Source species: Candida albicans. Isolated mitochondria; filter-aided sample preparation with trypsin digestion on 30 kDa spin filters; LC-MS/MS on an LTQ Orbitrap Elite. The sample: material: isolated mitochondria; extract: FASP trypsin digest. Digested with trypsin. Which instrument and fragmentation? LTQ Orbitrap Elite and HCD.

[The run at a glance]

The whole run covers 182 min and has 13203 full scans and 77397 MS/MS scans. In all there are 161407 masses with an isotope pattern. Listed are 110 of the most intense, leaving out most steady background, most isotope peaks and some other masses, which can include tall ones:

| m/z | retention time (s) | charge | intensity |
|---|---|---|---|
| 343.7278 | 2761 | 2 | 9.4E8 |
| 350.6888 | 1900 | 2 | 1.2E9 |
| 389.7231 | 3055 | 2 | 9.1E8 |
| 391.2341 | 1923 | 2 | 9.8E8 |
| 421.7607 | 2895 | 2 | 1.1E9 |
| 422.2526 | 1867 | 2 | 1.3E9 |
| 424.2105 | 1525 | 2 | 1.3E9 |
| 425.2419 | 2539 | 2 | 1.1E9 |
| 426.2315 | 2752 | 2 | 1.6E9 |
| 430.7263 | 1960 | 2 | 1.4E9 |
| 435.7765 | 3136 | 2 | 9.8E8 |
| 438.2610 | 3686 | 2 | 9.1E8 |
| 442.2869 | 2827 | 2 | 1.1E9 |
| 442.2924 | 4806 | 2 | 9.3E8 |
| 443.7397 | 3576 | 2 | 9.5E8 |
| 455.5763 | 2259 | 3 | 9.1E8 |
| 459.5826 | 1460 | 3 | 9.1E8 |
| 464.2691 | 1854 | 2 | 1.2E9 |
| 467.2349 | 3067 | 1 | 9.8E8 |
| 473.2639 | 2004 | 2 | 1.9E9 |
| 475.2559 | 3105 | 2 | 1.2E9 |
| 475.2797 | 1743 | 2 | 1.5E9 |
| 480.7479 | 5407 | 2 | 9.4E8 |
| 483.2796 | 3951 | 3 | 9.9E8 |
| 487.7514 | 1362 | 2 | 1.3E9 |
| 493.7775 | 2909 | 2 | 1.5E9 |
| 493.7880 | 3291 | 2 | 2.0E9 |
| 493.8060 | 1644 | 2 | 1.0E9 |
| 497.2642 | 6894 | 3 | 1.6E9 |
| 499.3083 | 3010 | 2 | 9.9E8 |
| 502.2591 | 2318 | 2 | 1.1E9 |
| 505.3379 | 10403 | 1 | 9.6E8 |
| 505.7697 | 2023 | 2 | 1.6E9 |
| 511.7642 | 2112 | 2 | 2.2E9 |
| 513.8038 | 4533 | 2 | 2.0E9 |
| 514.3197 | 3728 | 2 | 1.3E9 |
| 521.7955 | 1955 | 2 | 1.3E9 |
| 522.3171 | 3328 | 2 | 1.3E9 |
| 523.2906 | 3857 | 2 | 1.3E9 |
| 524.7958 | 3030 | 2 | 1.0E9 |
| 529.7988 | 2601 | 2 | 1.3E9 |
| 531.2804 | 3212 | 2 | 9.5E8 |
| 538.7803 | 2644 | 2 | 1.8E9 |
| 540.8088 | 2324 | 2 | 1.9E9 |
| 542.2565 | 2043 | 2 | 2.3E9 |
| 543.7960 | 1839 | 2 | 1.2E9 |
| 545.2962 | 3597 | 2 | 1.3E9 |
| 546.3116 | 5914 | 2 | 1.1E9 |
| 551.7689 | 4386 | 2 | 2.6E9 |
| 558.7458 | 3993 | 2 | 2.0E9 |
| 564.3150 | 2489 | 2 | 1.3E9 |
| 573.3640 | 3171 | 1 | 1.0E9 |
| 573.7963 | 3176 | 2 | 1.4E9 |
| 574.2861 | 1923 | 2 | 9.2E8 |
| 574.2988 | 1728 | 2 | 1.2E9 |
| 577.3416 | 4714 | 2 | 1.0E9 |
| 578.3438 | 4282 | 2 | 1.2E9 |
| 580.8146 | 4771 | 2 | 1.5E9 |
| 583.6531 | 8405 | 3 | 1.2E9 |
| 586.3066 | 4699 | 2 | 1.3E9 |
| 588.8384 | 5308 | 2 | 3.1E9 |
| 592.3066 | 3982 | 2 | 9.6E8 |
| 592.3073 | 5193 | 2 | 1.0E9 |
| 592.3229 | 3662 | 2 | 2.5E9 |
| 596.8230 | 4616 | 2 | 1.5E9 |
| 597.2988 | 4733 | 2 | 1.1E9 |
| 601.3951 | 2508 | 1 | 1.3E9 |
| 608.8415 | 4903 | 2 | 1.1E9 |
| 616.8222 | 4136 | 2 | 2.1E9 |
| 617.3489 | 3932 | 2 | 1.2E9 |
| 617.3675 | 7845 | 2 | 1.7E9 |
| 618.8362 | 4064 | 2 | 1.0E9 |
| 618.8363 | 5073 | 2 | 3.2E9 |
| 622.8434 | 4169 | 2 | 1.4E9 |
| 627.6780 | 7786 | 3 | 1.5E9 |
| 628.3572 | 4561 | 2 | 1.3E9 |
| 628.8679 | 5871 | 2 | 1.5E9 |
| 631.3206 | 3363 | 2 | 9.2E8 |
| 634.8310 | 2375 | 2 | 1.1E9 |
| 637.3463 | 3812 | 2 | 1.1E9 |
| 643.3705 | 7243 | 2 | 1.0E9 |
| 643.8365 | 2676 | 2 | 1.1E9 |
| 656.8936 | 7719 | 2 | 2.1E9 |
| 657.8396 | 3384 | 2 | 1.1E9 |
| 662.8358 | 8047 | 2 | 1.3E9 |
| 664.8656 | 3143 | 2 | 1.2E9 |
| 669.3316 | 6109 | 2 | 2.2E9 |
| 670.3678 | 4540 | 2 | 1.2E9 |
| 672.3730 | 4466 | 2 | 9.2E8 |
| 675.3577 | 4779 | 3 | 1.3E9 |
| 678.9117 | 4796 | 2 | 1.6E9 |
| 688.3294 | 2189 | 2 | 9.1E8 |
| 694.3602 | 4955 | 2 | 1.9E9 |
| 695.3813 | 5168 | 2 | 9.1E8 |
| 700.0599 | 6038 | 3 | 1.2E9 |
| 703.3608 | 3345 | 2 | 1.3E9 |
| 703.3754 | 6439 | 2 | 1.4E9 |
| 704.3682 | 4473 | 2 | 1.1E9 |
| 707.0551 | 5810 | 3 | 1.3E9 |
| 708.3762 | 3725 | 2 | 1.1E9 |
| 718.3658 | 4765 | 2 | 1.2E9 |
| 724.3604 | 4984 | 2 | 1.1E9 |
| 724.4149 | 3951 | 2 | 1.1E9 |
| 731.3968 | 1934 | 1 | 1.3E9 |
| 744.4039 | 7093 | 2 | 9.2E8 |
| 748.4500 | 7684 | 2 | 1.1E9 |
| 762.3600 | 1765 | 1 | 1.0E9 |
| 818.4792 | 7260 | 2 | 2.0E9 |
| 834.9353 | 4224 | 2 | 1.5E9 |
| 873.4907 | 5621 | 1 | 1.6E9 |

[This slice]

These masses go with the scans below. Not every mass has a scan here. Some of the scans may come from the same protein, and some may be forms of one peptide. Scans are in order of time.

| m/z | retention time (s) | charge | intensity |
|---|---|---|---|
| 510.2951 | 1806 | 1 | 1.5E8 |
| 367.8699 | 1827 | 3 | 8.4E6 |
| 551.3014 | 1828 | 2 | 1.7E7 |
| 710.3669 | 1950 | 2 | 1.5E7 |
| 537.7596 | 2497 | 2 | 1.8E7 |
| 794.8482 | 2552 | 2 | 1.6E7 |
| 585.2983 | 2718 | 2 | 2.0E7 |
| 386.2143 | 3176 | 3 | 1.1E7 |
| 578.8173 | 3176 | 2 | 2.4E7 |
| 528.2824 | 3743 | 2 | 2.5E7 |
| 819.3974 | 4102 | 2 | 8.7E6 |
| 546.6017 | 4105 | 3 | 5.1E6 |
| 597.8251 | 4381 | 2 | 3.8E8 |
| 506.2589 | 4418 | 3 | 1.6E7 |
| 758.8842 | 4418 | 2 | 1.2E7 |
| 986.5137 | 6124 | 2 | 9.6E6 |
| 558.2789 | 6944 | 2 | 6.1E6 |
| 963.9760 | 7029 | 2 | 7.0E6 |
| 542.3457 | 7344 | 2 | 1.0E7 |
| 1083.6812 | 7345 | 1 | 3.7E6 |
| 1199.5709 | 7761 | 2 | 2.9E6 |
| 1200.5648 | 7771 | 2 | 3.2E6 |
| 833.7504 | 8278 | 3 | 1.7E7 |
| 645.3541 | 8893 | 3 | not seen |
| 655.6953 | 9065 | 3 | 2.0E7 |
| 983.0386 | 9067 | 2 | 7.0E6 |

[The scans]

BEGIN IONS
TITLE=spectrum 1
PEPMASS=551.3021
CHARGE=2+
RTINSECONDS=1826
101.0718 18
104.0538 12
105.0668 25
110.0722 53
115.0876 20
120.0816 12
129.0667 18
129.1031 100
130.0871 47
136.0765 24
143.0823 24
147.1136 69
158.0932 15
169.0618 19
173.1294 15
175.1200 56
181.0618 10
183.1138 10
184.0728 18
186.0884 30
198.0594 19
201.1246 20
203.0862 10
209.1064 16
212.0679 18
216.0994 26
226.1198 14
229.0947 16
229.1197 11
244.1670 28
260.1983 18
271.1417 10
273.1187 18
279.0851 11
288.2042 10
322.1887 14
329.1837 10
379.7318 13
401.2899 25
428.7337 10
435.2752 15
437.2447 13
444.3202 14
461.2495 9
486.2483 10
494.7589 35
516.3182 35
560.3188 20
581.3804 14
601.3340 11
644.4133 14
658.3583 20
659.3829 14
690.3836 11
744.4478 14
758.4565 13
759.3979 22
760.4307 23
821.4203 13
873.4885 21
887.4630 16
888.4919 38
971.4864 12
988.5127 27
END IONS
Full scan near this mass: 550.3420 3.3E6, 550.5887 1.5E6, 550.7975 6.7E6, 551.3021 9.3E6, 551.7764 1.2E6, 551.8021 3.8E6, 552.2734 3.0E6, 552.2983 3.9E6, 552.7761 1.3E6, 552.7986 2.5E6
Top hit: IDDNKDIIR
ID confidence: 99%
Peak identities: y1+ = 175.1200 | y8++ = 494.7589 | y4+ = 516.3182 | y8+ = 988.5127 | y3+ = 401.2899 | y7+ = 873.4885 | a2+ = 201.1246 | y1-NH3+ = 158.0932 | y5+ = 644.4133 | y6++ = 379.7318 | y6+ = 758.4565 | y7++ = 437.2447 | y8-NH3+ = 971.4864 | b2+ = 229.1197 | y7-NH3++ = 428.7337 | y8-NH3++ = 486.2483 | y2+ = 288.2042
Apparently also in the isolation window: SQGATVVTGGAR [z=2] - b2+ = 216.0994 | b3+ = 273.1187 | y5+ = 461.2495 | y6+ = 560.3188 | y7+ = 659.3829 | y8+ = 760.4307 | y10+ = 888.4919

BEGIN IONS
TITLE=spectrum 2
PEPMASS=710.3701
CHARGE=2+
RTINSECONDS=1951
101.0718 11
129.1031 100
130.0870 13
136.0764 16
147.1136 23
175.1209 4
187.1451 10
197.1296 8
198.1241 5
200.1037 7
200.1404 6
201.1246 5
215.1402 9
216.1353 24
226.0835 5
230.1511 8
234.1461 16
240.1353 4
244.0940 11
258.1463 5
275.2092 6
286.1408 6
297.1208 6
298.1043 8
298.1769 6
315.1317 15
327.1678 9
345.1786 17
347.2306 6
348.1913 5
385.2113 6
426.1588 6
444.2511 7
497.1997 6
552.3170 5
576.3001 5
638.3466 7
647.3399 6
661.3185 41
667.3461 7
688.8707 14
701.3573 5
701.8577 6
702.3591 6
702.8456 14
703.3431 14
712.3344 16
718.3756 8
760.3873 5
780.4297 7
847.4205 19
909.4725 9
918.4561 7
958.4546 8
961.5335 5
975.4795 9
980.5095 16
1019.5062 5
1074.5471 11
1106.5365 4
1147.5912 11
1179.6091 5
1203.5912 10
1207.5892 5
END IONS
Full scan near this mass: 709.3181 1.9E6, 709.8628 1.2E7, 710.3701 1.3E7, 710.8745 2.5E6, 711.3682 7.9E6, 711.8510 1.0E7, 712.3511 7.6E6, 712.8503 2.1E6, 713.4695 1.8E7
Top hit: SKEVQEAANDLSK picked at isotope +1
ID confidence: 90%
Peak identities: y1-H2O+ = 129.1031 | b2+ = 216.1353 | y1+ = 147.1136 | y8+ = 847.4205 | b3+ = 345.1786 | y2+ = 234.1461 | y1-NH3+ = 130.0870 | imm. Q = 101.0718 | y10+ = 1074.5471 | y11+ = 1203.5912 | b3-H2O+ = 327.1678 | y9+ = 975.4795 | y9-NH3+ = 958.4546 | y7+ = 718.3756 | b4+ = 444.2511 | y6+ = 647.3399 | y3+ = 347.2306 | y5+ = 576.3001 | b2-H2O+ = 198.1241

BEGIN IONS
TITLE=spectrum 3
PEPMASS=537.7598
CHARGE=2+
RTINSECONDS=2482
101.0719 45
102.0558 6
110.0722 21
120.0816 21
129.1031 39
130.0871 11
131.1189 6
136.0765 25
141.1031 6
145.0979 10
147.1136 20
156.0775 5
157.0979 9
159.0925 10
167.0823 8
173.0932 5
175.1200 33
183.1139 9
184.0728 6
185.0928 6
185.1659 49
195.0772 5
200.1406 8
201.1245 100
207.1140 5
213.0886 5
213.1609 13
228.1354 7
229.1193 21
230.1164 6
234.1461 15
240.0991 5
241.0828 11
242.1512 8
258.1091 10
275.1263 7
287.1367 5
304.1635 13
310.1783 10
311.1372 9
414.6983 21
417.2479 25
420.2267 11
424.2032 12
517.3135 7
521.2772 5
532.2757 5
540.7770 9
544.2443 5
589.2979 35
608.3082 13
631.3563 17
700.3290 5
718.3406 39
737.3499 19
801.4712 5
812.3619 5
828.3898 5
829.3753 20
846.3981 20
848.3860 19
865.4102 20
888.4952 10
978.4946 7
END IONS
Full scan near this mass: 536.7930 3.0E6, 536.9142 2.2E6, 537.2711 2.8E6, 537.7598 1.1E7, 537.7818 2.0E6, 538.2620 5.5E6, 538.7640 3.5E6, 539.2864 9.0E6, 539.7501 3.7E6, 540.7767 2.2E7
Top hit: DLQEGDIER
ID confidence: 99%
Peak identities: a2+ = 201.1245 | imm. Q = 101.0719 | y6+ = 718.3406 | y5+ = 589.2979 | y1+ = 175.1200 | y3+ = 417.2479 | y7-H2O++ = 414.6983 | b2+ = 229.1193 | y7-NH3+ = 829.3753 | y7+ = 846.3981 | y2+ = 304.1635 | imm. E = 102.0558 | y4+ = 532.2757 | y7-H2O+ = 828.3898 | y2-NH3+ = 287.1367 | y6-H2O+ = 700.3290

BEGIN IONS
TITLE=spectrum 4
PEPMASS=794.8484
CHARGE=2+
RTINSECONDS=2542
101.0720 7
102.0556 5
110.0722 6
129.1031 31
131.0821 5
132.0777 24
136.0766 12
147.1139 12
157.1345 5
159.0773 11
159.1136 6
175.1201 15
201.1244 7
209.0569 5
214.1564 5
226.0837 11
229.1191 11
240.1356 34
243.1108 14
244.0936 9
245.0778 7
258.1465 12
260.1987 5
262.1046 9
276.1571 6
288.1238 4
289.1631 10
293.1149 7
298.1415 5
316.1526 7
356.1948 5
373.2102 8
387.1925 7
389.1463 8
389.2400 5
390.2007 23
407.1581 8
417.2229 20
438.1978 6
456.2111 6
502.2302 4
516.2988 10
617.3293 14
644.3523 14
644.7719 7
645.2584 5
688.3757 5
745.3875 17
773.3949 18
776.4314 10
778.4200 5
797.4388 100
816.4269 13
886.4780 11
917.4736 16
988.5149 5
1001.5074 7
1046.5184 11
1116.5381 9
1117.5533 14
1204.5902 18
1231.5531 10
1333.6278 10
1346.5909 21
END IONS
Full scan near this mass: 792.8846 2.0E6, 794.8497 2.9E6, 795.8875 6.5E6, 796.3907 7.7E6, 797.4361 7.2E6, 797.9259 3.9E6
Top hit: NQDDDDLEQVQNR
ID confidence: 99%
Peak identities: y11+ = 1346.5909 | y3+ = 417.2229 | y6+ = 773.3949 | y1+ = 175.1201 | y5+ = 644.3523 | b2+ = 243.1108 | y7+ = 886.4780 | b2-NH3+ = 226.0837 | y4+ = 516.2988 | y2+ = 289.1631 | y10+ = 1231.5531 | y9+ = 1116.5381 | y8+ = 1001.5074 | imm. Q = 101.0720 | int QVQ = 356.1948 | imm. E = 102.0556

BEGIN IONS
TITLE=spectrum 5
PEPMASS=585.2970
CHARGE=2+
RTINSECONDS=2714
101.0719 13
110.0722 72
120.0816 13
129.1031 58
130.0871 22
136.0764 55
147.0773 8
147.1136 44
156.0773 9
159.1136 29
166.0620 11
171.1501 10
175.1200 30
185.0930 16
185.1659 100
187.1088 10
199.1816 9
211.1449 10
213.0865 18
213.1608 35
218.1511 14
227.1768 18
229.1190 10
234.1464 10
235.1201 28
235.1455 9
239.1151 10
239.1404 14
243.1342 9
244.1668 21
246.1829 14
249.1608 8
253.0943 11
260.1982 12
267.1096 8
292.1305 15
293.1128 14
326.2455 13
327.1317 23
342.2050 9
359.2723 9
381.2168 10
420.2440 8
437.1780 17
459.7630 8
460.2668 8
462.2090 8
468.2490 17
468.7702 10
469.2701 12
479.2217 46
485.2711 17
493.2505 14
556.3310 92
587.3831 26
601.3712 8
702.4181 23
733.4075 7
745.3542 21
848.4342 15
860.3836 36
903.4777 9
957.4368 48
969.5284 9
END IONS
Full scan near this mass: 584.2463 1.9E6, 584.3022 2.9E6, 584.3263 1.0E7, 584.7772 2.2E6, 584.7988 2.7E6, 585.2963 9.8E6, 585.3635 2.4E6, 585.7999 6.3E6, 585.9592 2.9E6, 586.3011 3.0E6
Top hit: IVPDNYSYAK
ID confidence: 99%
Peak identities: a2+ = 185.1659 | y1-H2O+ = 129.1031 | imm. Y = 136.0764 | y8+ = 957.4368 | y8++ = 479.2217 | y1+ = 147.1136 | y7+ = 860.3836 | b2+ = 213.1608 | int PDN = 327.1317 | y1-NH3+ = 130.0871 | y6+ = 745.3542 | y4+ = 468.2490 | y2+ = 218.1511 | y3+ = 381.2168

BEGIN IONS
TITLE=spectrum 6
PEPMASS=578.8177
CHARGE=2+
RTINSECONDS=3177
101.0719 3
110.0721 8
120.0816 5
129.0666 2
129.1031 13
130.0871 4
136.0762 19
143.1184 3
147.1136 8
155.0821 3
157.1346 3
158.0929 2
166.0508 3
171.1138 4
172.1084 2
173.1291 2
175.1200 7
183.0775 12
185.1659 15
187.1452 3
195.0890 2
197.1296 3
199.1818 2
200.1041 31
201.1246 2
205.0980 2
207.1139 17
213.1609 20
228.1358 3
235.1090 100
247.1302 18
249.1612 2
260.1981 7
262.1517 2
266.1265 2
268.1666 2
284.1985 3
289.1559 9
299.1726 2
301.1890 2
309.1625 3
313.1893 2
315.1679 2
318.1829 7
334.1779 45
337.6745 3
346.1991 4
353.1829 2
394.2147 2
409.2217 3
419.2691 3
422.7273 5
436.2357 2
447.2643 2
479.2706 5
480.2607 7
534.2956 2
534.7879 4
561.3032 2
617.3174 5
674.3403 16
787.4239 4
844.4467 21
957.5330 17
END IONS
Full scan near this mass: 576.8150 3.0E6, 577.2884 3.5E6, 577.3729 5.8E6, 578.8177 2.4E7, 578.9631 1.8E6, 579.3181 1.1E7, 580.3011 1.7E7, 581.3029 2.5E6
Top hit: AQLGLGHAFSR
ID confidence: 99%
Peak identities: b2+ = 200.1041 | y8+ = 844.4467 | y9+ = 957.5330 | y6+ = 674.3403 | b2-NH3+ = 183.0775 | imm. H = 110.0721 | y4+ = 480.2607 | y1+ = 175.1200 | y9++ = 479.2706 | imm. F = 120.0816 | y8++ = 422.7273 | y5+ = 617.3174 | y7+ = 787.4239 | y10-NH3++ = 534.7879 | imm. Q = 101.0719 | int LGL = 284.1985 | y3+ = 409.2217 | int GLG = 228.1358 | y5++ = 309.1625 | y6++ = 337.6745 | y10-H2O++ = 534.2956 | y2+ = 262.1517 | int QLG = 299.1726 | b3+ = 313.1893 | a2+ = 172.1084 | y7++ = 394.2147 | b4-NH3+ = 353.1829 | int GHA = 266.1265 | y1-NH3+ = 158.0929

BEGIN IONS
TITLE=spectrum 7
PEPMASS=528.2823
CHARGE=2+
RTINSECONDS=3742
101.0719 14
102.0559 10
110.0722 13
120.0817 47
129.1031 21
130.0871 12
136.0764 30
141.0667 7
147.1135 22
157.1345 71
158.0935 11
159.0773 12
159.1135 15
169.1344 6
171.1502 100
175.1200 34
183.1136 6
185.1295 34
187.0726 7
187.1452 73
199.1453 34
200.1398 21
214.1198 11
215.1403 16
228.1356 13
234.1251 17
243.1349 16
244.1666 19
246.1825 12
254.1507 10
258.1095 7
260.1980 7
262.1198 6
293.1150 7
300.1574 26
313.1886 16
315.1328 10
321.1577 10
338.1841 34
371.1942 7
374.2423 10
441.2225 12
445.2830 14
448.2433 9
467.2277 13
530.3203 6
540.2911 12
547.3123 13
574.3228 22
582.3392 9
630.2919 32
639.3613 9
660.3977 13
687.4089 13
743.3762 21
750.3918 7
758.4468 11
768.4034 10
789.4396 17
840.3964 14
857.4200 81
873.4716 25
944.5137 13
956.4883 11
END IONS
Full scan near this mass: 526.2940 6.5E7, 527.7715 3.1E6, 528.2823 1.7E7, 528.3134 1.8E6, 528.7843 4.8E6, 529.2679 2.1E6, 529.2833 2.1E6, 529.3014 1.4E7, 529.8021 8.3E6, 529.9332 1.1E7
Top hit: VVNLYEYR
ID confidence: 99%
Peak identities: a2+ = 171.1502 | y6+ = 857.4200 | y2+ = 338.1841 | b2+ = 199.1453 | y1+ = 175.1200 | y4+ = 630.2919 | imm. Y = 136.0764 | y5+ = 743.3762 | b3+ = 313.1886 | y6-NH3+ = 840.3964 | y3+ = 467.2277 | y7+ = 956.4883 | y1-NH3+ = 158.0935 | y2-NH3+ = 321.1577 | imm. E = 102.0559

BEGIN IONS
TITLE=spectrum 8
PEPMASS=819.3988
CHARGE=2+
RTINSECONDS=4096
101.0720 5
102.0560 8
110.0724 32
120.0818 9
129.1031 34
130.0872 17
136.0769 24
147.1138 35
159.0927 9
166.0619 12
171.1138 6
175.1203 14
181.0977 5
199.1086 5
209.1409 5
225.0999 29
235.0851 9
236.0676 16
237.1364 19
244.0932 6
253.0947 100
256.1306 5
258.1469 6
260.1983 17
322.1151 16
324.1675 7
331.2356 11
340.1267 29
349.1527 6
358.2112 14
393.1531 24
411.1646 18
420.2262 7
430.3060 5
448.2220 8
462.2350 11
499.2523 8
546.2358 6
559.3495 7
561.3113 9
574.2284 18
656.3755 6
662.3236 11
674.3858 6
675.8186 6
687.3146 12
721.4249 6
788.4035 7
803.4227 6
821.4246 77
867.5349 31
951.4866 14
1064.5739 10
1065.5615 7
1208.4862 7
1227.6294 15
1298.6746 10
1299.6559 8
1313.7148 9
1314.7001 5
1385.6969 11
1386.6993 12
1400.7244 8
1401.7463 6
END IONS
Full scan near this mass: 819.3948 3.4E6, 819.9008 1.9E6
Top hit: DHSAYIYNDEVALK
ID confidence: 99%
Peak identities: b2+ = 253.0947 | y1+ = 147.1138 | y1-H2O+ = 129.1031 | imm. H = 110.0724 | a2+ = 225.0999 | b3+ = 340.1267 | imm. Y = 136.0769 | b4-H2O+ = 393.1531 | b4+ = 411.1646 | b5+ = 574.2284 | y2+ = 260.1983 | y1-NH3+ = 130.0872 | b3-H2O+ = 322.1151 | y10+ = 1227.6294 | y8+ = 951.4866 | b6+ = 687.3146 | y12+ isotope = 1386.6993 | y3+ = 331.2356 | y12+ = 1385.6969 | y11+ = 1298.6746 | y9+ = 1064.5739 | b2-H2O+ = 235.0851 | imm. E = 102.0560 | y5+ = 559.3495 | b10+ = 1208.4862 | y6+ = 674.3858 | int VA = 171.1138 | y6-H2O+ = 656.3755 | a5+ = 546.2358 | y4+ = 430.3060

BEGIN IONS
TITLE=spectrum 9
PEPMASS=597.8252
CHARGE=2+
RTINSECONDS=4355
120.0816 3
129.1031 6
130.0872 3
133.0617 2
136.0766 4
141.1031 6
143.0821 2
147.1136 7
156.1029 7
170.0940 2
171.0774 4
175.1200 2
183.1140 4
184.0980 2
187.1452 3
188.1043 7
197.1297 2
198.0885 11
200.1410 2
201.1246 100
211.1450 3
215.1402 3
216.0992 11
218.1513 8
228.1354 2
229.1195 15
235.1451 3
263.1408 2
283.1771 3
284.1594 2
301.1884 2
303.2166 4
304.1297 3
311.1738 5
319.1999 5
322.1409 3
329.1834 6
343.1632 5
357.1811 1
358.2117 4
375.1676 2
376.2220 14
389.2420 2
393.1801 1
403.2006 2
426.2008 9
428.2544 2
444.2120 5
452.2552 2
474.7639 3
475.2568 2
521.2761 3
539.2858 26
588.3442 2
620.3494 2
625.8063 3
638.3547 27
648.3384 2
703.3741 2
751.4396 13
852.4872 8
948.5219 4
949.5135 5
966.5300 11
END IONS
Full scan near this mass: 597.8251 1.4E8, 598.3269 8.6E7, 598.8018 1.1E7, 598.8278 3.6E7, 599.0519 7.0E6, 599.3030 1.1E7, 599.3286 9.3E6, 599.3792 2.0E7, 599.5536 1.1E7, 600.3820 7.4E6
Top hit: DINTFAMRVK
ID confidence: 30%
Peak identities: a2+ = 201.1246 | b2+ = 229.1195 | y6++ = 376.2220 | y6+ = 751.4396 | int NT = 216.0992 | y8+ = 966.5300 | int NT-H2O = 198.0885 | b4-H2O+ = 426.2008 | y7+ = 852.4872 | int NT-CO = 188.1043 | y1+ = 147.1136 | int INT = 329.1834 | y1-H2O+ = 129.1031 | y8-NH3+ = 949.5135 | int INT-H2O = 311.1738 | b4+ = 444.2120 | b3+ = 343.1632 | y8-H2O+ = 948.5219 | y1-NH3+ = 130.0872 | imm. F = 120.0816 | y8-H2O++ = 474.7639 | int IN = 228.1354 | int IN-CO = 200.1410 | y8-NH3++ = 475.2568

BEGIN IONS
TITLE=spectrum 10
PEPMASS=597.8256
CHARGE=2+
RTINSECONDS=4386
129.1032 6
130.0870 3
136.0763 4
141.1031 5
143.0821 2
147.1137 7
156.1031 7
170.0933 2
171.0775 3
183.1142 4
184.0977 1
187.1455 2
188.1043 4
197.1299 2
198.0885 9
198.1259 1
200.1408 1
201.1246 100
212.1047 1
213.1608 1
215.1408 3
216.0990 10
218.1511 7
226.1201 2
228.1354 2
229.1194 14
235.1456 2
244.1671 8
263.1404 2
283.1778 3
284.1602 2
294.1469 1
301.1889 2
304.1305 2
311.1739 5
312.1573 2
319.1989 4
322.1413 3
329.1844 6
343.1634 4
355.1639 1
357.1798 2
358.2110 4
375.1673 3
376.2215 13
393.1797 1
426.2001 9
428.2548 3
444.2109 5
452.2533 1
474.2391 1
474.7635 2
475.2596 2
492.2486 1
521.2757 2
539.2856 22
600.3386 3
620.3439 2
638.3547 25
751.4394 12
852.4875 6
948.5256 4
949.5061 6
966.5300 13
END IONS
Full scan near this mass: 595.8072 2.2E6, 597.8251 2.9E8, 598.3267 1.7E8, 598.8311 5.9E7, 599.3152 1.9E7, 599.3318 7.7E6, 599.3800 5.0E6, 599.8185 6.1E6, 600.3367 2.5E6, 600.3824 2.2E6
Top hit: DINTFAMRVK
ID confidence: 25%
Peak identities: a2+ = 201.1246 | b2+ = 229.1194 | y6++ = 376.2215 | y8+ = 966.5300 | y6+ = 751.4394 | int NT = 216.0990 | int NT-H2O = 198.0885 | b4-H2O+ = 426.2001 | y1+ = 147.1137 | int INT = 329.1844 | y7+ = 852.4875 | y8-NH3+ = 949.5061 | y1-H2O+ = 129.1032 | int INT-H2O = 311.1739 | b4+ = 444.2109 | b3+ = 343.1634 | int NT-CO = 188.1043 | y8-H2O+ = 948.5256 | y1-NH3+ = 130.0870 | int IN = 228.1354 | y8-NH3++ = 475.2596 | y8-H2O++ = 474.7635 | int IN-CO = 200.1408

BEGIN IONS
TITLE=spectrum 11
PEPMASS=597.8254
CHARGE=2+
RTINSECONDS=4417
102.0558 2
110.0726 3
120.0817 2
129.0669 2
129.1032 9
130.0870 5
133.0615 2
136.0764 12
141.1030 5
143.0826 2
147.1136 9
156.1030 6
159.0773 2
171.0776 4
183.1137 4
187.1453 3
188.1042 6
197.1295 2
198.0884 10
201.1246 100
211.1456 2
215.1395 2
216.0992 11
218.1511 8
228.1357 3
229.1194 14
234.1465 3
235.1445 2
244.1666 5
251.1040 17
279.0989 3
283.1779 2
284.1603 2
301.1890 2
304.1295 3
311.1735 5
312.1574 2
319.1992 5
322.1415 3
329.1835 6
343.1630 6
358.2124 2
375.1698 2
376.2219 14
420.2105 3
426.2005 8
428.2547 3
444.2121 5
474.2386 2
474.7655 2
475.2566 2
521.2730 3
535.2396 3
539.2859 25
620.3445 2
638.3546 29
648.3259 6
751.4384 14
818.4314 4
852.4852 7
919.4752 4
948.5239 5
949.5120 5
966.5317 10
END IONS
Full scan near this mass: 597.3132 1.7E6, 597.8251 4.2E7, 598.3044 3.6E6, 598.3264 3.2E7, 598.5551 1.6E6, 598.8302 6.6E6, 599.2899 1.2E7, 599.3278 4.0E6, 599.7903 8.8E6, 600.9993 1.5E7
Top hit: DINTFAMRVK
ID confidence: 35%
Peak identities: a2+ = 201.1246 | y6++ = 376.2219 | b2+ = 229.1194 | y6+ = 751.4384 | int NT = 216.0992 | int NT-H2O = 198.0884 | y8+ = 966.5317 | y1-H2O+ = 129.1032 | y1+ = 147.1136 | b4-H2O+ = 426.2005 | y7+ = 852.4852 | int NT-CO = 188.1042 | b3+ = 343.1630 | int INT = 329.1835 | b4+ = 444.2121 | y8-NH3+ = 949.5120 | int INT-H2O = 311.1735 | y8-H2O+ = 948.5239 | y1-NH3+ = 130.0870 | int IN = 228.1357 | y8-H2O++ = 474.7655 | imm. F = 120.0817 | y8-NH3++ = 475.2566

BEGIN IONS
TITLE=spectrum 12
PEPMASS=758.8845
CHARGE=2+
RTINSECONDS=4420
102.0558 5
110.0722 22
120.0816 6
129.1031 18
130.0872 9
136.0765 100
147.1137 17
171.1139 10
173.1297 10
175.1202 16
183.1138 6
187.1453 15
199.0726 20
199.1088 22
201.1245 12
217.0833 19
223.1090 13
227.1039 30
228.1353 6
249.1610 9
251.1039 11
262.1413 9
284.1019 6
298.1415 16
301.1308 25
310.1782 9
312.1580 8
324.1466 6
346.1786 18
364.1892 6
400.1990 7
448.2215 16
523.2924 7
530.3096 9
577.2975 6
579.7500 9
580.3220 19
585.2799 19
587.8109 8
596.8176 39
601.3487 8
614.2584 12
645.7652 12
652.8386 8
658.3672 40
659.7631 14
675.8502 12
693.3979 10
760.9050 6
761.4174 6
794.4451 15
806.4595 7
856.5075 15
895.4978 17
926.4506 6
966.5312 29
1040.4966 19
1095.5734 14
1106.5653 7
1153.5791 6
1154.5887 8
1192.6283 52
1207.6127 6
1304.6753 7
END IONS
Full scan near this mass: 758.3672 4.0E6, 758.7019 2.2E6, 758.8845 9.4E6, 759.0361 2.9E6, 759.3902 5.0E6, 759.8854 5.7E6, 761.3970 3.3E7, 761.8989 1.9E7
Top hit: ISYLNNNIHWDK
ID confidence: 99%
Peak identities: imm. Y = 136.0765 | imm. H = 110.0722 | y8+ = 1040.4966 | y4+ = 585.2799 | y1-H2O+ = 129.1031 | b3-H2O+ = 346.1786 | y1+ = 147.1137 | y3+ = 448.2215 | b2+ = 201.1245 | a2+ = 173.1297 | y1-NH3+ = 130.0872 | y2+ = 262.1413 | y9+ isotope = 1154.5887 | y9+ = 1153.5791 | b3+ = 364.1892 | y9++ = 577.2975 | y7+ = 926.4506 | b2-H2O+ = 183.1138
Apparently also in the isolation window: YHVVDHEYDC[Carbamidomethyl]VVVGAGGAGLR [z=3] - y1+ = 175.1202 | b2+ = 301.1308 | b3+ = 400.1990 | y6+ = 530.3096 | y7+ = 601.3487 | y8+ = 658.3672 | y10+ = 856.5075

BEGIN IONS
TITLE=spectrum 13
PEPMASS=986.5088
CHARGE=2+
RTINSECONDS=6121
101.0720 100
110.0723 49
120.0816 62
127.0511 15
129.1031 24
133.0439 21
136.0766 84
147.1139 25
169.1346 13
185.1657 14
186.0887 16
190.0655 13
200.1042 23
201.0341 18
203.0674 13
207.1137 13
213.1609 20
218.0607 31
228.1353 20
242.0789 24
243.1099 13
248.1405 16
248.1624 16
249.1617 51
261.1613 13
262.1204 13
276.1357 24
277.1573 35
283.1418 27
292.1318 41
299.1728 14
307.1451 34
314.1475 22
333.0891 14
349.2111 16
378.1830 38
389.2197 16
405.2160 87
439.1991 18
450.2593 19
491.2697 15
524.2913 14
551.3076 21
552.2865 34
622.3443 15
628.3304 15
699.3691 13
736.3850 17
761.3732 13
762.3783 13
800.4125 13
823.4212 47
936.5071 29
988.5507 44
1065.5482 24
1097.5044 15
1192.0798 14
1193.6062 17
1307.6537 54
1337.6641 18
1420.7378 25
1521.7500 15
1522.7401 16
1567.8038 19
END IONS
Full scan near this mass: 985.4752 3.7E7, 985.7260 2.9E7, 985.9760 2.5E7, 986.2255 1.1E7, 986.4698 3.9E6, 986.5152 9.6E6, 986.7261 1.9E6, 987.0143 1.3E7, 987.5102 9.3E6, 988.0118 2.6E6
Top hit: IYQFINQEISNATTTTK
ID confidence: 99%
Peak identities: imm. Q = 101.0720 | b3+ = 405.2160 | imm. Y = 136.0766 | imm. F = 120.0816 | y12+ = 1307.6537 | a2+ = 249.1617 | y8+ = 823.4212 | int YQ = 292.1318 | b2+ = 277.1573 | b4+ = 552.2865 | y9+ = 936.5071 | y1+ = 147.1139 | y13+ = 1420.7378 | int QF = 276.1357 | y10+ = 1065.5482 | y1-H2O+ = 129.1031 | y5+ = 551.3076 | int IN = 228.1353 | y14+ = 1567.8038 | y4+ = 450.2593 | int YQF = 439.1991 | y7+ = 736.3850 | y11+ = 1193.6062 | int QF-CO = 248.1405 | y3+ = 349.2111 | int NA = 186.0887 | y2+ = 248.1624 | int QFI = 389.2197 | y6+ = 622.3443 | a4+ = 524.2913 | int NQ = 243.1099 | int FI = 261.1613
Apparently also in the isolation window: GC[Carbamidomethyl]DSFNAQVIVLNHPGQISAGYSPVLDC[Carbamidomethyl]HTAHIAC[Carbamidomethyl]K [z=4] - b2+ = 218.0607 | y2+ = 307.1451 | b3+ = 333.0891 | y3+ = 378.1830 | y4+ = 491.2697 | y5+ = 628.3304 | y6+ = 699.3691 | y7+ = 800.4125 | y9+ = 1097.5044 | y13+ = 1521.7500

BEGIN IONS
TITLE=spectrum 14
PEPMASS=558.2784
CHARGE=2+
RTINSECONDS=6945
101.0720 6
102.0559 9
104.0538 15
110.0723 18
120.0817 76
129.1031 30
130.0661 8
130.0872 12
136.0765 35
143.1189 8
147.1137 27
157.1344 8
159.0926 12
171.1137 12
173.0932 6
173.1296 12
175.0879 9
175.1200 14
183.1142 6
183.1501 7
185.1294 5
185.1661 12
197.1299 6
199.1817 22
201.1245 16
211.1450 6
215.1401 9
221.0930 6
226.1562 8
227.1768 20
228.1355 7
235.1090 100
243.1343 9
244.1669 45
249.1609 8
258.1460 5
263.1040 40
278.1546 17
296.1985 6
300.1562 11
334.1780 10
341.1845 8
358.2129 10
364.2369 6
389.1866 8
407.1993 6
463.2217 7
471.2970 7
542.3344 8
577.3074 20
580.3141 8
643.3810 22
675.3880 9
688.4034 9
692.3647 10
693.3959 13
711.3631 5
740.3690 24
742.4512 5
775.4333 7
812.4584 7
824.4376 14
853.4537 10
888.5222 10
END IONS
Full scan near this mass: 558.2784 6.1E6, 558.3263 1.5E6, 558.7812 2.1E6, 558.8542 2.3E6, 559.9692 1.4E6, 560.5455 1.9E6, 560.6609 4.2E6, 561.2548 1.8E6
Top hit: DFLYGLEMK
ID confidence: 99%
Peak identities: a2+ = 235.1090 | imm. F = 120.0817 | b2+ = 263.1040 | imm. Y = 136.0765 | y1-H2O+ = 129.1031 | y1+ = 147.1137 | y6+ = 740.3690 | y5+ = 577.3074 | y2+ = 278.1546 | imm. M = 104.0538 | y1-NH3+ = 130.0872 | int GL = 171.1137 | int GLE = 300.1562 | y7+ = 853.4537 | int LYG = 334.1780 | imm. E = 102.0559 | int LE-CO = 215.1401 | int LE = 243.1343 | y3-H2O+ = 389.1866 | int GL-CO = 143.1189 | int YGLE = 463.2217 | y3+ = 407.1993 | int YG = 221.0930

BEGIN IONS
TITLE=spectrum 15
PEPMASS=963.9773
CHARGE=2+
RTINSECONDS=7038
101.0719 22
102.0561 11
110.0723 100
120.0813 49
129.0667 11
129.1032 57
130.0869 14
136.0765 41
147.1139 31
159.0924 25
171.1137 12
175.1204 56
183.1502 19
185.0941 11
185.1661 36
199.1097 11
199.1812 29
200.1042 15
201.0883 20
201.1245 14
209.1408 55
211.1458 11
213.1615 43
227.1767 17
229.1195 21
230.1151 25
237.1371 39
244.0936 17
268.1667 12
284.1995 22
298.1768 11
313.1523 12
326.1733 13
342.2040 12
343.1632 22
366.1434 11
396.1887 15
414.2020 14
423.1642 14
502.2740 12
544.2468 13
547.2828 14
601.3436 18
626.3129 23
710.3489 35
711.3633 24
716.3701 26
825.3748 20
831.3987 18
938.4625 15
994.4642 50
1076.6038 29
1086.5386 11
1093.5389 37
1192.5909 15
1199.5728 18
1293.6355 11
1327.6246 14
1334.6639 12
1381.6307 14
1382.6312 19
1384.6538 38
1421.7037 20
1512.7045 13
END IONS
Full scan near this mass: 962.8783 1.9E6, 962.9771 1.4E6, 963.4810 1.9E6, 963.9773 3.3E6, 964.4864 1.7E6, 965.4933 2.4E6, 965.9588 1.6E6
Top hit: IDNYSEEPTTAFGEILK
ID confidence: 90%
Peak identities: y1-H2O+ = 129.1032 | imm. F = 120.0813 | imm. Y = 136.0765 | y1+ = 147.1139 | y10+ = 1076.6038 | y13++ = 711.3633 | b3+ = 343.1632 | b2+ = 229.1195 | y13+ = 1421.7037 | a2+ = 201.1245 | y1-NH3+ = 130.0869 | imm. E = 102.0561
Apparently also in the isolation window: VLAEQGGANFLDYGSIDR [z=2] - y1+ = 175.1204 | b2+ = 213.1615 | b3+ = 284.1995 | y5+ = 547.2828 | y6+ = 710.3489 | y7+ = 825.3748 | y8+ = 938.4625 | y10+ = 1199.5728 | y13+ = 1384.6538

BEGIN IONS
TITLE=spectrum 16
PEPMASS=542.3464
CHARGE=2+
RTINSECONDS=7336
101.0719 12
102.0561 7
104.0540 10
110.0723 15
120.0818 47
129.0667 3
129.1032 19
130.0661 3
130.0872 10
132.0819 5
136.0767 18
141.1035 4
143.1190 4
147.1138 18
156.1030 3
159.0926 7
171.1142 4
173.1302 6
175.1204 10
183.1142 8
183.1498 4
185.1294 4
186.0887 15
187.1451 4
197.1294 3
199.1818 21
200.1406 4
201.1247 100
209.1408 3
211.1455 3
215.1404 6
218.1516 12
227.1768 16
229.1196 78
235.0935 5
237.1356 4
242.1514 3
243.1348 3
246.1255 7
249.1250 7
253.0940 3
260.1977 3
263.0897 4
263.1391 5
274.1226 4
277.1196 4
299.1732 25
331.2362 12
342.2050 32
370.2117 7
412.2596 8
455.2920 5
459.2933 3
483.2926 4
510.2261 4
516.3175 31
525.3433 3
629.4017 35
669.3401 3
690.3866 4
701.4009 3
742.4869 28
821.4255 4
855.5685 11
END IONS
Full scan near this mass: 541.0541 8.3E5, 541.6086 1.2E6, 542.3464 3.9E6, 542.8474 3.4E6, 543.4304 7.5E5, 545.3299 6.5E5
Top hit: DLLLIGQLAK
ID confidence: 99%
Peak identities: a2+ = 201.1247 | b2+ = 229.1196 | y6+ = 629.4017 | b3+ = 342.2050 | y5+ = 516.3175 | y7+ = 742.4869 | int IGQ = 299.1732 | int LL-CO = 199.1818 | y1-H2O+ = 129.1032 | y1+ = 147.1138 | int LL = 227.1768 | int GQ = 186.0887 | y3+ = 331.2362 | y2+ = 218.1516 | imm. Q = 101.0719 | y8+ = 855.5685 | y1-NH3+ = 130.0872 | int LIGQ = 412.2596 | int GQLA = 370.2117 | b4+ = 455.2920 | int IG = 171.1142 | int IG-CO = 143.1190 | y2-H2O+ = 200.1406 | int LA = 185.1294 | int QL = 242.1514 | y4+ = 459.2933

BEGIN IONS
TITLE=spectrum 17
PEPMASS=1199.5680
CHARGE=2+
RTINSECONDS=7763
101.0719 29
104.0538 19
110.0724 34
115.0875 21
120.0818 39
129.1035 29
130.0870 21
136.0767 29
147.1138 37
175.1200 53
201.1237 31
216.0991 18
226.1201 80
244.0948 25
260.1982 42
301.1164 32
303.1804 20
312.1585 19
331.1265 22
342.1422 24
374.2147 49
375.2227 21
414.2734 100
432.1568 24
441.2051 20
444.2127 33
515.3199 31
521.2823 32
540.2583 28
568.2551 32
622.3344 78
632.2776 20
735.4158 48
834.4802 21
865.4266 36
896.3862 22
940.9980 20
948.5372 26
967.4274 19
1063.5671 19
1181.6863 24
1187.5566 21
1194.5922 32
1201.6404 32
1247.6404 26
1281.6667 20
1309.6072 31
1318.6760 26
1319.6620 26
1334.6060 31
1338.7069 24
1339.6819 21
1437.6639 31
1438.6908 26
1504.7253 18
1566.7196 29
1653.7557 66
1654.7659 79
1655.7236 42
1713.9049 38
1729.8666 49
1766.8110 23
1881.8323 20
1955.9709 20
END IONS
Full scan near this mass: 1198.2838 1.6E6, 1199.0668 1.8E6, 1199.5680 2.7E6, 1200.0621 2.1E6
Top hit: ISMGQDISEQDMDNVITFAQR
ID confidence: 90%
Peak identities: y14+ isotope = 1654.7659 | y5+ = 622.3344 | y14+ = 1653.7557 | y1+ = 175.1200 | y3+ = 374.2147 | y6+ = 735.4158 | imm. F = 120.0818 | int QDIS = 444.2127 | y4+ = 521.2823 | int GQD = 301.1164 | y10+ = 1194.5922 | y12+ = 1437.6639 | y11+ = 1309.6072 | b2+ = 201.1237 | y13+ = 1566.7196 | imm. Q = 101.0719 | y8+ = 948.5372 | int MGQD = 432.1568 | y15+ = 1766.8110 | y7+ = 834.4802 | y16+ = 1881.8323 | y2+ = 303.1804 | b6+ = 632.2776 | imm. M = 104.0538 | y9+ = 1063.5671

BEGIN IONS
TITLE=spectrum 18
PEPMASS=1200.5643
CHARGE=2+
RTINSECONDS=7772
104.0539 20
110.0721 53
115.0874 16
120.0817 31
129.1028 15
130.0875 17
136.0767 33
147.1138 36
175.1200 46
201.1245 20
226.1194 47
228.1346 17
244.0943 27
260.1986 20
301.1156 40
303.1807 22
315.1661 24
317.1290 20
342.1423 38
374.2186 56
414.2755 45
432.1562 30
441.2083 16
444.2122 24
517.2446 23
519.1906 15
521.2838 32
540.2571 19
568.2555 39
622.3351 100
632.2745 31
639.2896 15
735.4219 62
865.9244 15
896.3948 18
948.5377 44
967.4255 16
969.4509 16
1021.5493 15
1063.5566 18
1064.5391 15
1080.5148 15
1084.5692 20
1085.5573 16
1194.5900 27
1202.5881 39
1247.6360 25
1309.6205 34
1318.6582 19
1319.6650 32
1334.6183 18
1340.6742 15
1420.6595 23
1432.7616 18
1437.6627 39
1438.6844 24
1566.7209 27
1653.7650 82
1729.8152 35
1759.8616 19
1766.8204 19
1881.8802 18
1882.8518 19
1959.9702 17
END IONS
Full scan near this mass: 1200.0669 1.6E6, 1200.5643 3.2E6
Top hit: ISMGQDISEQDMDNVITFAQR picked at isotope +2
ID confidence: 99%
Peak identities: y5+ = 622.3351 | y14+ = 1653.7650 | y6+ = 735.4219 | y3+ = 374.2186 | y1+ = 175.1200 | y8+ = 948.5377 | int GQD = 301.1156 | y12+ = 1437.6627 | y11+ = 1309.6205 | y4+ = 521.2838 | b6+ = 632.2745 | imm. F = 120.0817 | int MGQD = 432.1562 | int QD = 244.0943 | y10+ = 1194.5900 | y13+ = 1566.7209 | int QDIS = 444.2122 | b5+ = 517.2446 | y12-NH3+ = 1420.6595 | y2+ = 303.1807 | b2+ = 201.1245 | int MGQ = 317.1290 | imm. M = 104.0539 | y15+ = 1766.8204 | y9+ = 1063.5566 | y16+ = 1881.8802

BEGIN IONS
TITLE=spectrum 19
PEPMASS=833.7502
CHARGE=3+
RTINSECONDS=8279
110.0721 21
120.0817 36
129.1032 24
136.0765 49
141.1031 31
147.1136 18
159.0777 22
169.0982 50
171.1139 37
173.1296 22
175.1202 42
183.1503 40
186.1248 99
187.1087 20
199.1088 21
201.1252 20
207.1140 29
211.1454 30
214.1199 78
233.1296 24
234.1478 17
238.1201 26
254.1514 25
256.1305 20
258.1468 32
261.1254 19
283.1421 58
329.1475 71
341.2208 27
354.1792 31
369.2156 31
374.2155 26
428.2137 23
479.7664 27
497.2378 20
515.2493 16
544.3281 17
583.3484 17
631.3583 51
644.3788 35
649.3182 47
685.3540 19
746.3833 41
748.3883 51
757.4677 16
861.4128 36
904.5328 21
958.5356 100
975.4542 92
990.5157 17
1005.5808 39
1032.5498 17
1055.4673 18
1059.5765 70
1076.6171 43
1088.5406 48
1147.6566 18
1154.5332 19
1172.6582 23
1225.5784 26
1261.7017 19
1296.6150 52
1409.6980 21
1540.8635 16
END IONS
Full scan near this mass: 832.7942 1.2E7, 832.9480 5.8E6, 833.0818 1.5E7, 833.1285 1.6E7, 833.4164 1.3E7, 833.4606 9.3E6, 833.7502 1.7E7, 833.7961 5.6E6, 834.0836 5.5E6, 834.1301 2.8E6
Top hit: ASLTDDSLHDVAAILNDDSGLAQR picked at isotope +2
ID confidence: 99%
Peak identities: y9+ = 975.4542 | b13+ = 1296.6150 | y6+ = 631.3583 | y10+ = 1088.5406 | y1+ = 175.1202 | y7+ = 746.3833 | y8+ = 861.4128 | int SGL = 258.1468 | int ILN = 341.2208 | b12+ = 1225.5784 | y3+ = 374.2155 | b3-H2O+ = 254.1514 | b2+ = 159.0777 | imm. H = 110.0721 | b14+ = 1409.6980 | b11+ = 1154.5332 | b10+ = 1055.4673 | y5+ = 544.3281

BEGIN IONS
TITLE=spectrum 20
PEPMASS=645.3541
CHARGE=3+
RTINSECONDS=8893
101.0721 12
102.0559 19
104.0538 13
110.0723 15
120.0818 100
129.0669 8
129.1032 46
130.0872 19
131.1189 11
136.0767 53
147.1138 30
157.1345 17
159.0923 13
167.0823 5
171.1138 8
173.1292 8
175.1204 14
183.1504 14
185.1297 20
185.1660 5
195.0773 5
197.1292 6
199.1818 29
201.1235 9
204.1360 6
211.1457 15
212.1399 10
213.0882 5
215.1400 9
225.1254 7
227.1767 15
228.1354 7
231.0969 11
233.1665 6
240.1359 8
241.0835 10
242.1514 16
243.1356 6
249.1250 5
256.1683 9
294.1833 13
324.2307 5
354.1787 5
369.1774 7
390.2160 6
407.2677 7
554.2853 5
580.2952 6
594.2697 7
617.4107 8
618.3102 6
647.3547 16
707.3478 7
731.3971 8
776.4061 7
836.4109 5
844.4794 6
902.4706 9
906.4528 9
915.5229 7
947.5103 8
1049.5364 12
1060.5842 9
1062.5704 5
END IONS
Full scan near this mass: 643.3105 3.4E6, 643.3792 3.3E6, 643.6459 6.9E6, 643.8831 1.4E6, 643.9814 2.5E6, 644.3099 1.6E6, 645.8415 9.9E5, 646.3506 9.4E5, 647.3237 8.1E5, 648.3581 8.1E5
Top hit: NDNHIIQAIALLDQLDK
ID confidence: 99%
Peak identities: y1-H2O+ = 129.1032 | y1+ = 147.1138 | y1-NH3+ = 130.0872 | imm. H = 110.0723 | imm. Q = 101.0721 | b8+ = 906.4528 | y6+ = 731.3971 | y8+ = 915.5229 | b6+ = 707.3478 | b5+ = 594.2697 | y7+ = 844.4794 | y5+ = 618.3102 | y4-H2O++ = 243.1356 | b6++ = 354.1787

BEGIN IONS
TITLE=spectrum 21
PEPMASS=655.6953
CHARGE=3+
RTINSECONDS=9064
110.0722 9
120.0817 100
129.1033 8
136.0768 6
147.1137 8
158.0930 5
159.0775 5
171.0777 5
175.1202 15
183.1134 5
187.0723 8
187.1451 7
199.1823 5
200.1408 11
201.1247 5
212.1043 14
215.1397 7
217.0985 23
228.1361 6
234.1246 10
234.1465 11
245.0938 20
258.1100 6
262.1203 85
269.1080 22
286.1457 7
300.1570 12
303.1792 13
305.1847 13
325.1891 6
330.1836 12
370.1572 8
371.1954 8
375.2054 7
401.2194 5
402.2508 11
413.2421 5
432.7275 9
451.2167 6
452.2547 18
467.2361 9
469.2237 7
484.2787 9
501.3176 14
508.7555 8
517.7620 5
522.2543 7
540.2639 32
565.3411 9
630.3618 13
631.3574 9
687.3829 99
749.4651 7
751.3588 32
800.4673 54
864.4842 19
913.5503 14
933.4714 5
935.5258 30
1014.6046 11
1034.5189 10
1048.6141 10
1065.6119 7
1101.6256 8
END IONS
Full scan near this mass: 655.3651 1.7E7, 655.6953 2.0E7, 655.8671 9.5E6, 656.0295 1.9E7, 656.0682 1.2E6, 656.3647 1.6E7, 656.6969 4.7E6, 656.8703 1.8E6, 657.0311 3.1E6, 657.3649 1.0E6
Top hit: MHTVAPNLSTLIGEVVGAR
ID confidence: 99%
Peak identities: y7+ = 687.3829 | y8+ = 800.4673 | b5+ = 540.2639 | b7+ = 751.3588 | b2+ = 269.1080 | y1+ = 175.1202 | y5+ = 501.3176 | int PN = 212.1043 | y9+ = 913.5503 | y6+ = 630.3618 | y3+ = 303.1792 | int IGE = 300.1570 | y4+ = 402.2508 | int NL-CO = 200.1408 | y10+ = 1014.6046 | b10-H2O+ = 1034.5189 | imm. H = 110.0722 | b8++ = 432.7275 | b9-H2O++ = 467.2361 | y11+ = 1101.6256 | b3+ = 370.1572 | int GE = 187.0723 | b5-H2O+ = 522.2543 | int TL-CO = 187.1451 | int TL = 215.1397 | b4+ = 469.2237 | int PNL = 325.1891 | b4-H2O+ = 451.2167 | int NL = 228.1361 | int TV-H2O = 183.1134 | int LIGE = 413.2421 | y1-NH3+ = 158.0930 | int TV = 201.1247 | b9-H2O+ = 933.4714 | b10-H2O++ = 517.7620 | int GE-CO = 159.0775
Apparently also in the isolation window: FNIADALLFASK [z=2] - y1+ = 147.1137 | y2+ = 234.1465 | b2+ = 262.1203 | y3+ = 305.1847 | b3+ = 375.2054 | y4+ = 452.2547 | y5+ = 565.3411 | y7+ = 749.4651 | y8+ = 864.4842 | y9+ = 935.5258 | y10+ = 1048.6141

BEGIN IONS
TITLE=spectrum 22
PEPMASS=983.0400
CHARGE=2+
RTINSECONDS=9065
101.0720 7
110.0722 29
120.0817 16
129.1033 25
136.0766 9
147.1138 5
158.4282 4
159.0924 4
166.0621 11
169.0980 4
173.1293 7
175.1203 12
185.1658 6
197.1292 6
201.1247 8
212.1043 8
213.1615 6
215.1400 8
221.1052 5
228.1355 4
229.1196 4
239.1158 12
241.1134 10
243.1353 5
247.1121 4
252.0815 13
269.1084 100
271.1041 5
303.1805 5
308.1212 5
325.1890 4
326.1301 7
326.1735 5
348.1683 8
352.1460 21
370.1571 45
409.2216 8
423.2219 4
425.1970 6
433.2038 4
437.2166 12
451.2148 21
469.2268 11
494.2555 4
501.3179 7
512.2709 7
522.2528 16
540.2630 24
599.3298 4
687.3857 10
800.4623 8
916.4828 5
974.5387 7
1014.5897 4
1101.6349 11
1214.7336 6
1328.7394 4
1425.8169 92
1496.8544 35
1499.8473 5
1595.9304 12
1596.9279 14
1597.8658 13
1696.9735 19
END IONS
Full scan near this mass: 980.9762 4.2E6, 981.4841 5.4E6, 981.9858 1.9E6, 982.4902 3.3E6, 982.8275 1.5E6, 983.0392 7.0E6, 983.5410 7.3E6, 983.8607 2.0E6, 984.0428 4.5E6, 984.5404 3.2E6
The same neutral mass as scan 21, in a different charge state and at about the same time. The peaks in common include scan 21's b4+, b5+, y1+, y3+, y5+, y7+, y8+ and y11+.
Top hit: MHTVAPNLSTLIGEVVGAR
ID confidence: 99%
Peak identities: b2+ = 269.1084 | y14+ = 1425.8169 | b3+ = 370.1571 | y15+ = 1496.8544 | imm. H = 110.0722 | b5+ = 540.2630 | b3-H2O+ = 352.1460 | b4-H2O+ = 451.2148 | y17+ = 1696.9735 | b5-H2O+ = 522.2528 | y16+ isotope = 1596.9279 | y16+ = 1595.9304 | y1+ = 175.1203 | int HT = 239.1158 | b4+ = 469.2268 | y11+ = 1101.6349 | a2+ = 241.1134 | y7+ = 687.3857 | int TL = 215.1400 | int PN = 212.1043 | int HTVA = 409.2216 | y8+ = 800.4623 | int TV = 201.1247 | a5+ = 512.2709 | int TV-CO = 173.1293 | y5+ = 501.3179 | int TL-H2O = 197.1292 | y3+ = 303.1805 | int HT-H2O = 221.1052 | int EV = 229.1196 | int PNL = 325.1890 | int NL = 228.1355 | int AP = 169.0980

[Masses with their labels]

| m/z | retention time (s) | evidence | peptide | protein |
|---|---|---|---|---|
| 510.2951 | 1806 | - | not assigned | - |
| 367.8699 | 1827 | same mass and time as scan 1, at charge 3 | IDDNKDIIR | Signal recognition particle subunit SRP68 (Q5ADN7) |
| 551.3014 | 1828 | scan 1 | IDDNKDIIR | Signal recognition particle subunit SRP68 (Q5ADN7) |
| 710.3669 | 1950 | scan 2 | SKEVQEAANDLSK picked at isotope +1 | SIK1 |
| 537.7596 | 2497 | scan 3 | DLQEGDIER | SIK1 |
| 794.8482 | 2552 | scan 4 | NQDDDDLEQVQNR | Signal recognition particle subunit SRP68 (Q5ADN7) |
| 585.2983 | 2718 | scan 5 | IVPDNYSYAK | SIK1 |
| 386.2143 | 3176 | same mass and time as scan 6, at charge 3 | AQLGLGHAFSR | SIK1 |
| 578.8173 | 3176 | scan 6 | AQLGLGHAFSR | SIK1 |
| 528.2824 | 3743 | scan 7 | VVNLYEYR | SIK1 |
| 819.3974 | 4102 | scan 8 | DHSAYIYNDEVALK | Signal recognition particle subunit SRP68 (Q5ADN7) |
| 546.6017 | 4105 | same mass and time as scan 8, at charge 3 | DHSAYIYNDEVALK | Signal recognition particle subunit SRP68 (Q5ADN7) |
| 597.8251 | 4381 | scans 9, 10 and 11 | DINTFAMRVK (only a guess) | SIK1, if the peptide is right |
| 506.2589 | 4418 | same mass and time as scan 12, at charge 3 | ISYLNNNIHWDK | Signal recognition particle subunit SRP68 (Q5ADN7) |
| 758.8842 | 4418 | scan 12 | ISYLNNNIHWDK | Signal recognition particle subunit SRP68 (Q5ADN7) |
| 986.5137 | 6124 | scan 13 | IYQFINQEISNATTTTK | Signal recognition particle subunit SRP68 (Q5ADN7) |
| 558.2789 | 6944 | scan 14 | DFLYGLEMK | Signal recognition particle subunit SRP68 (Q5ADN7) |
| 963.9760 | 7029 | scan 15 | IDNYSEEPTTAFGEILK | SIK1 |
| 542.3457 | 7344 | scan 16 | DLLLIGQLAK | Signal recognition particle subunit SRP68 (Q5ADN7) |
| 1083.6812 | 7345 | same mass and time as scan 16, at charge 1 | DLLLIGQLAK | Signal recognition particle subunit SRP68 (Q5ADN7) |
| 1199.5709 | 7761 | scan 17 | ISMGQDISEQDMDNVITFAQR | SIK1 |
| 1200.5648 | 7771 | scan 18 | ISMGQDISEQDMDNVITFAQR picked at isotope +2 | SIK1 |
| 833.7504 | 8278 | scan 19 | ASLTDDSLHDVAAILNDDSGLAQR picked at isotope +2 | SIK1 |
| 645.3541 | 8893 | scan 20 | NDNHIIQAIALLDQLDK | SIK1 |
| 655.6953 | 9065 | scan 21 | MHTVAPNLSTLIGEVVGAR | SIK1 |
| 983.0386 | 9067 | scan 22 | MHTVAPNLSTLIGEVVGAR | SIK1 |

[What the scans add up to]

- Scans 1, 4, 8, 12, 13, 14 and 16: 7 peptides of Signal recognition particle subunit SRP68 (CAALFM_C306970WA, Q5ADN7). These scans cover residues 78-86, 293-318, 346-358, 377-395 and 454-470 of its 606 residues.
- Scans 2, 3, 5, 6, 7, 15, 17, 18, 19, 20, 21 and 22: 10 peptides of Nucleolar protein 56 (SIK1, A0A1D8PU46). These scans cover residues 31-43, 140-159, 169-185, 208-217, 226-249, 256-284, 295-313 and 388-404 of its 516 residues. Scans 9, 10 and 11 may belong here too.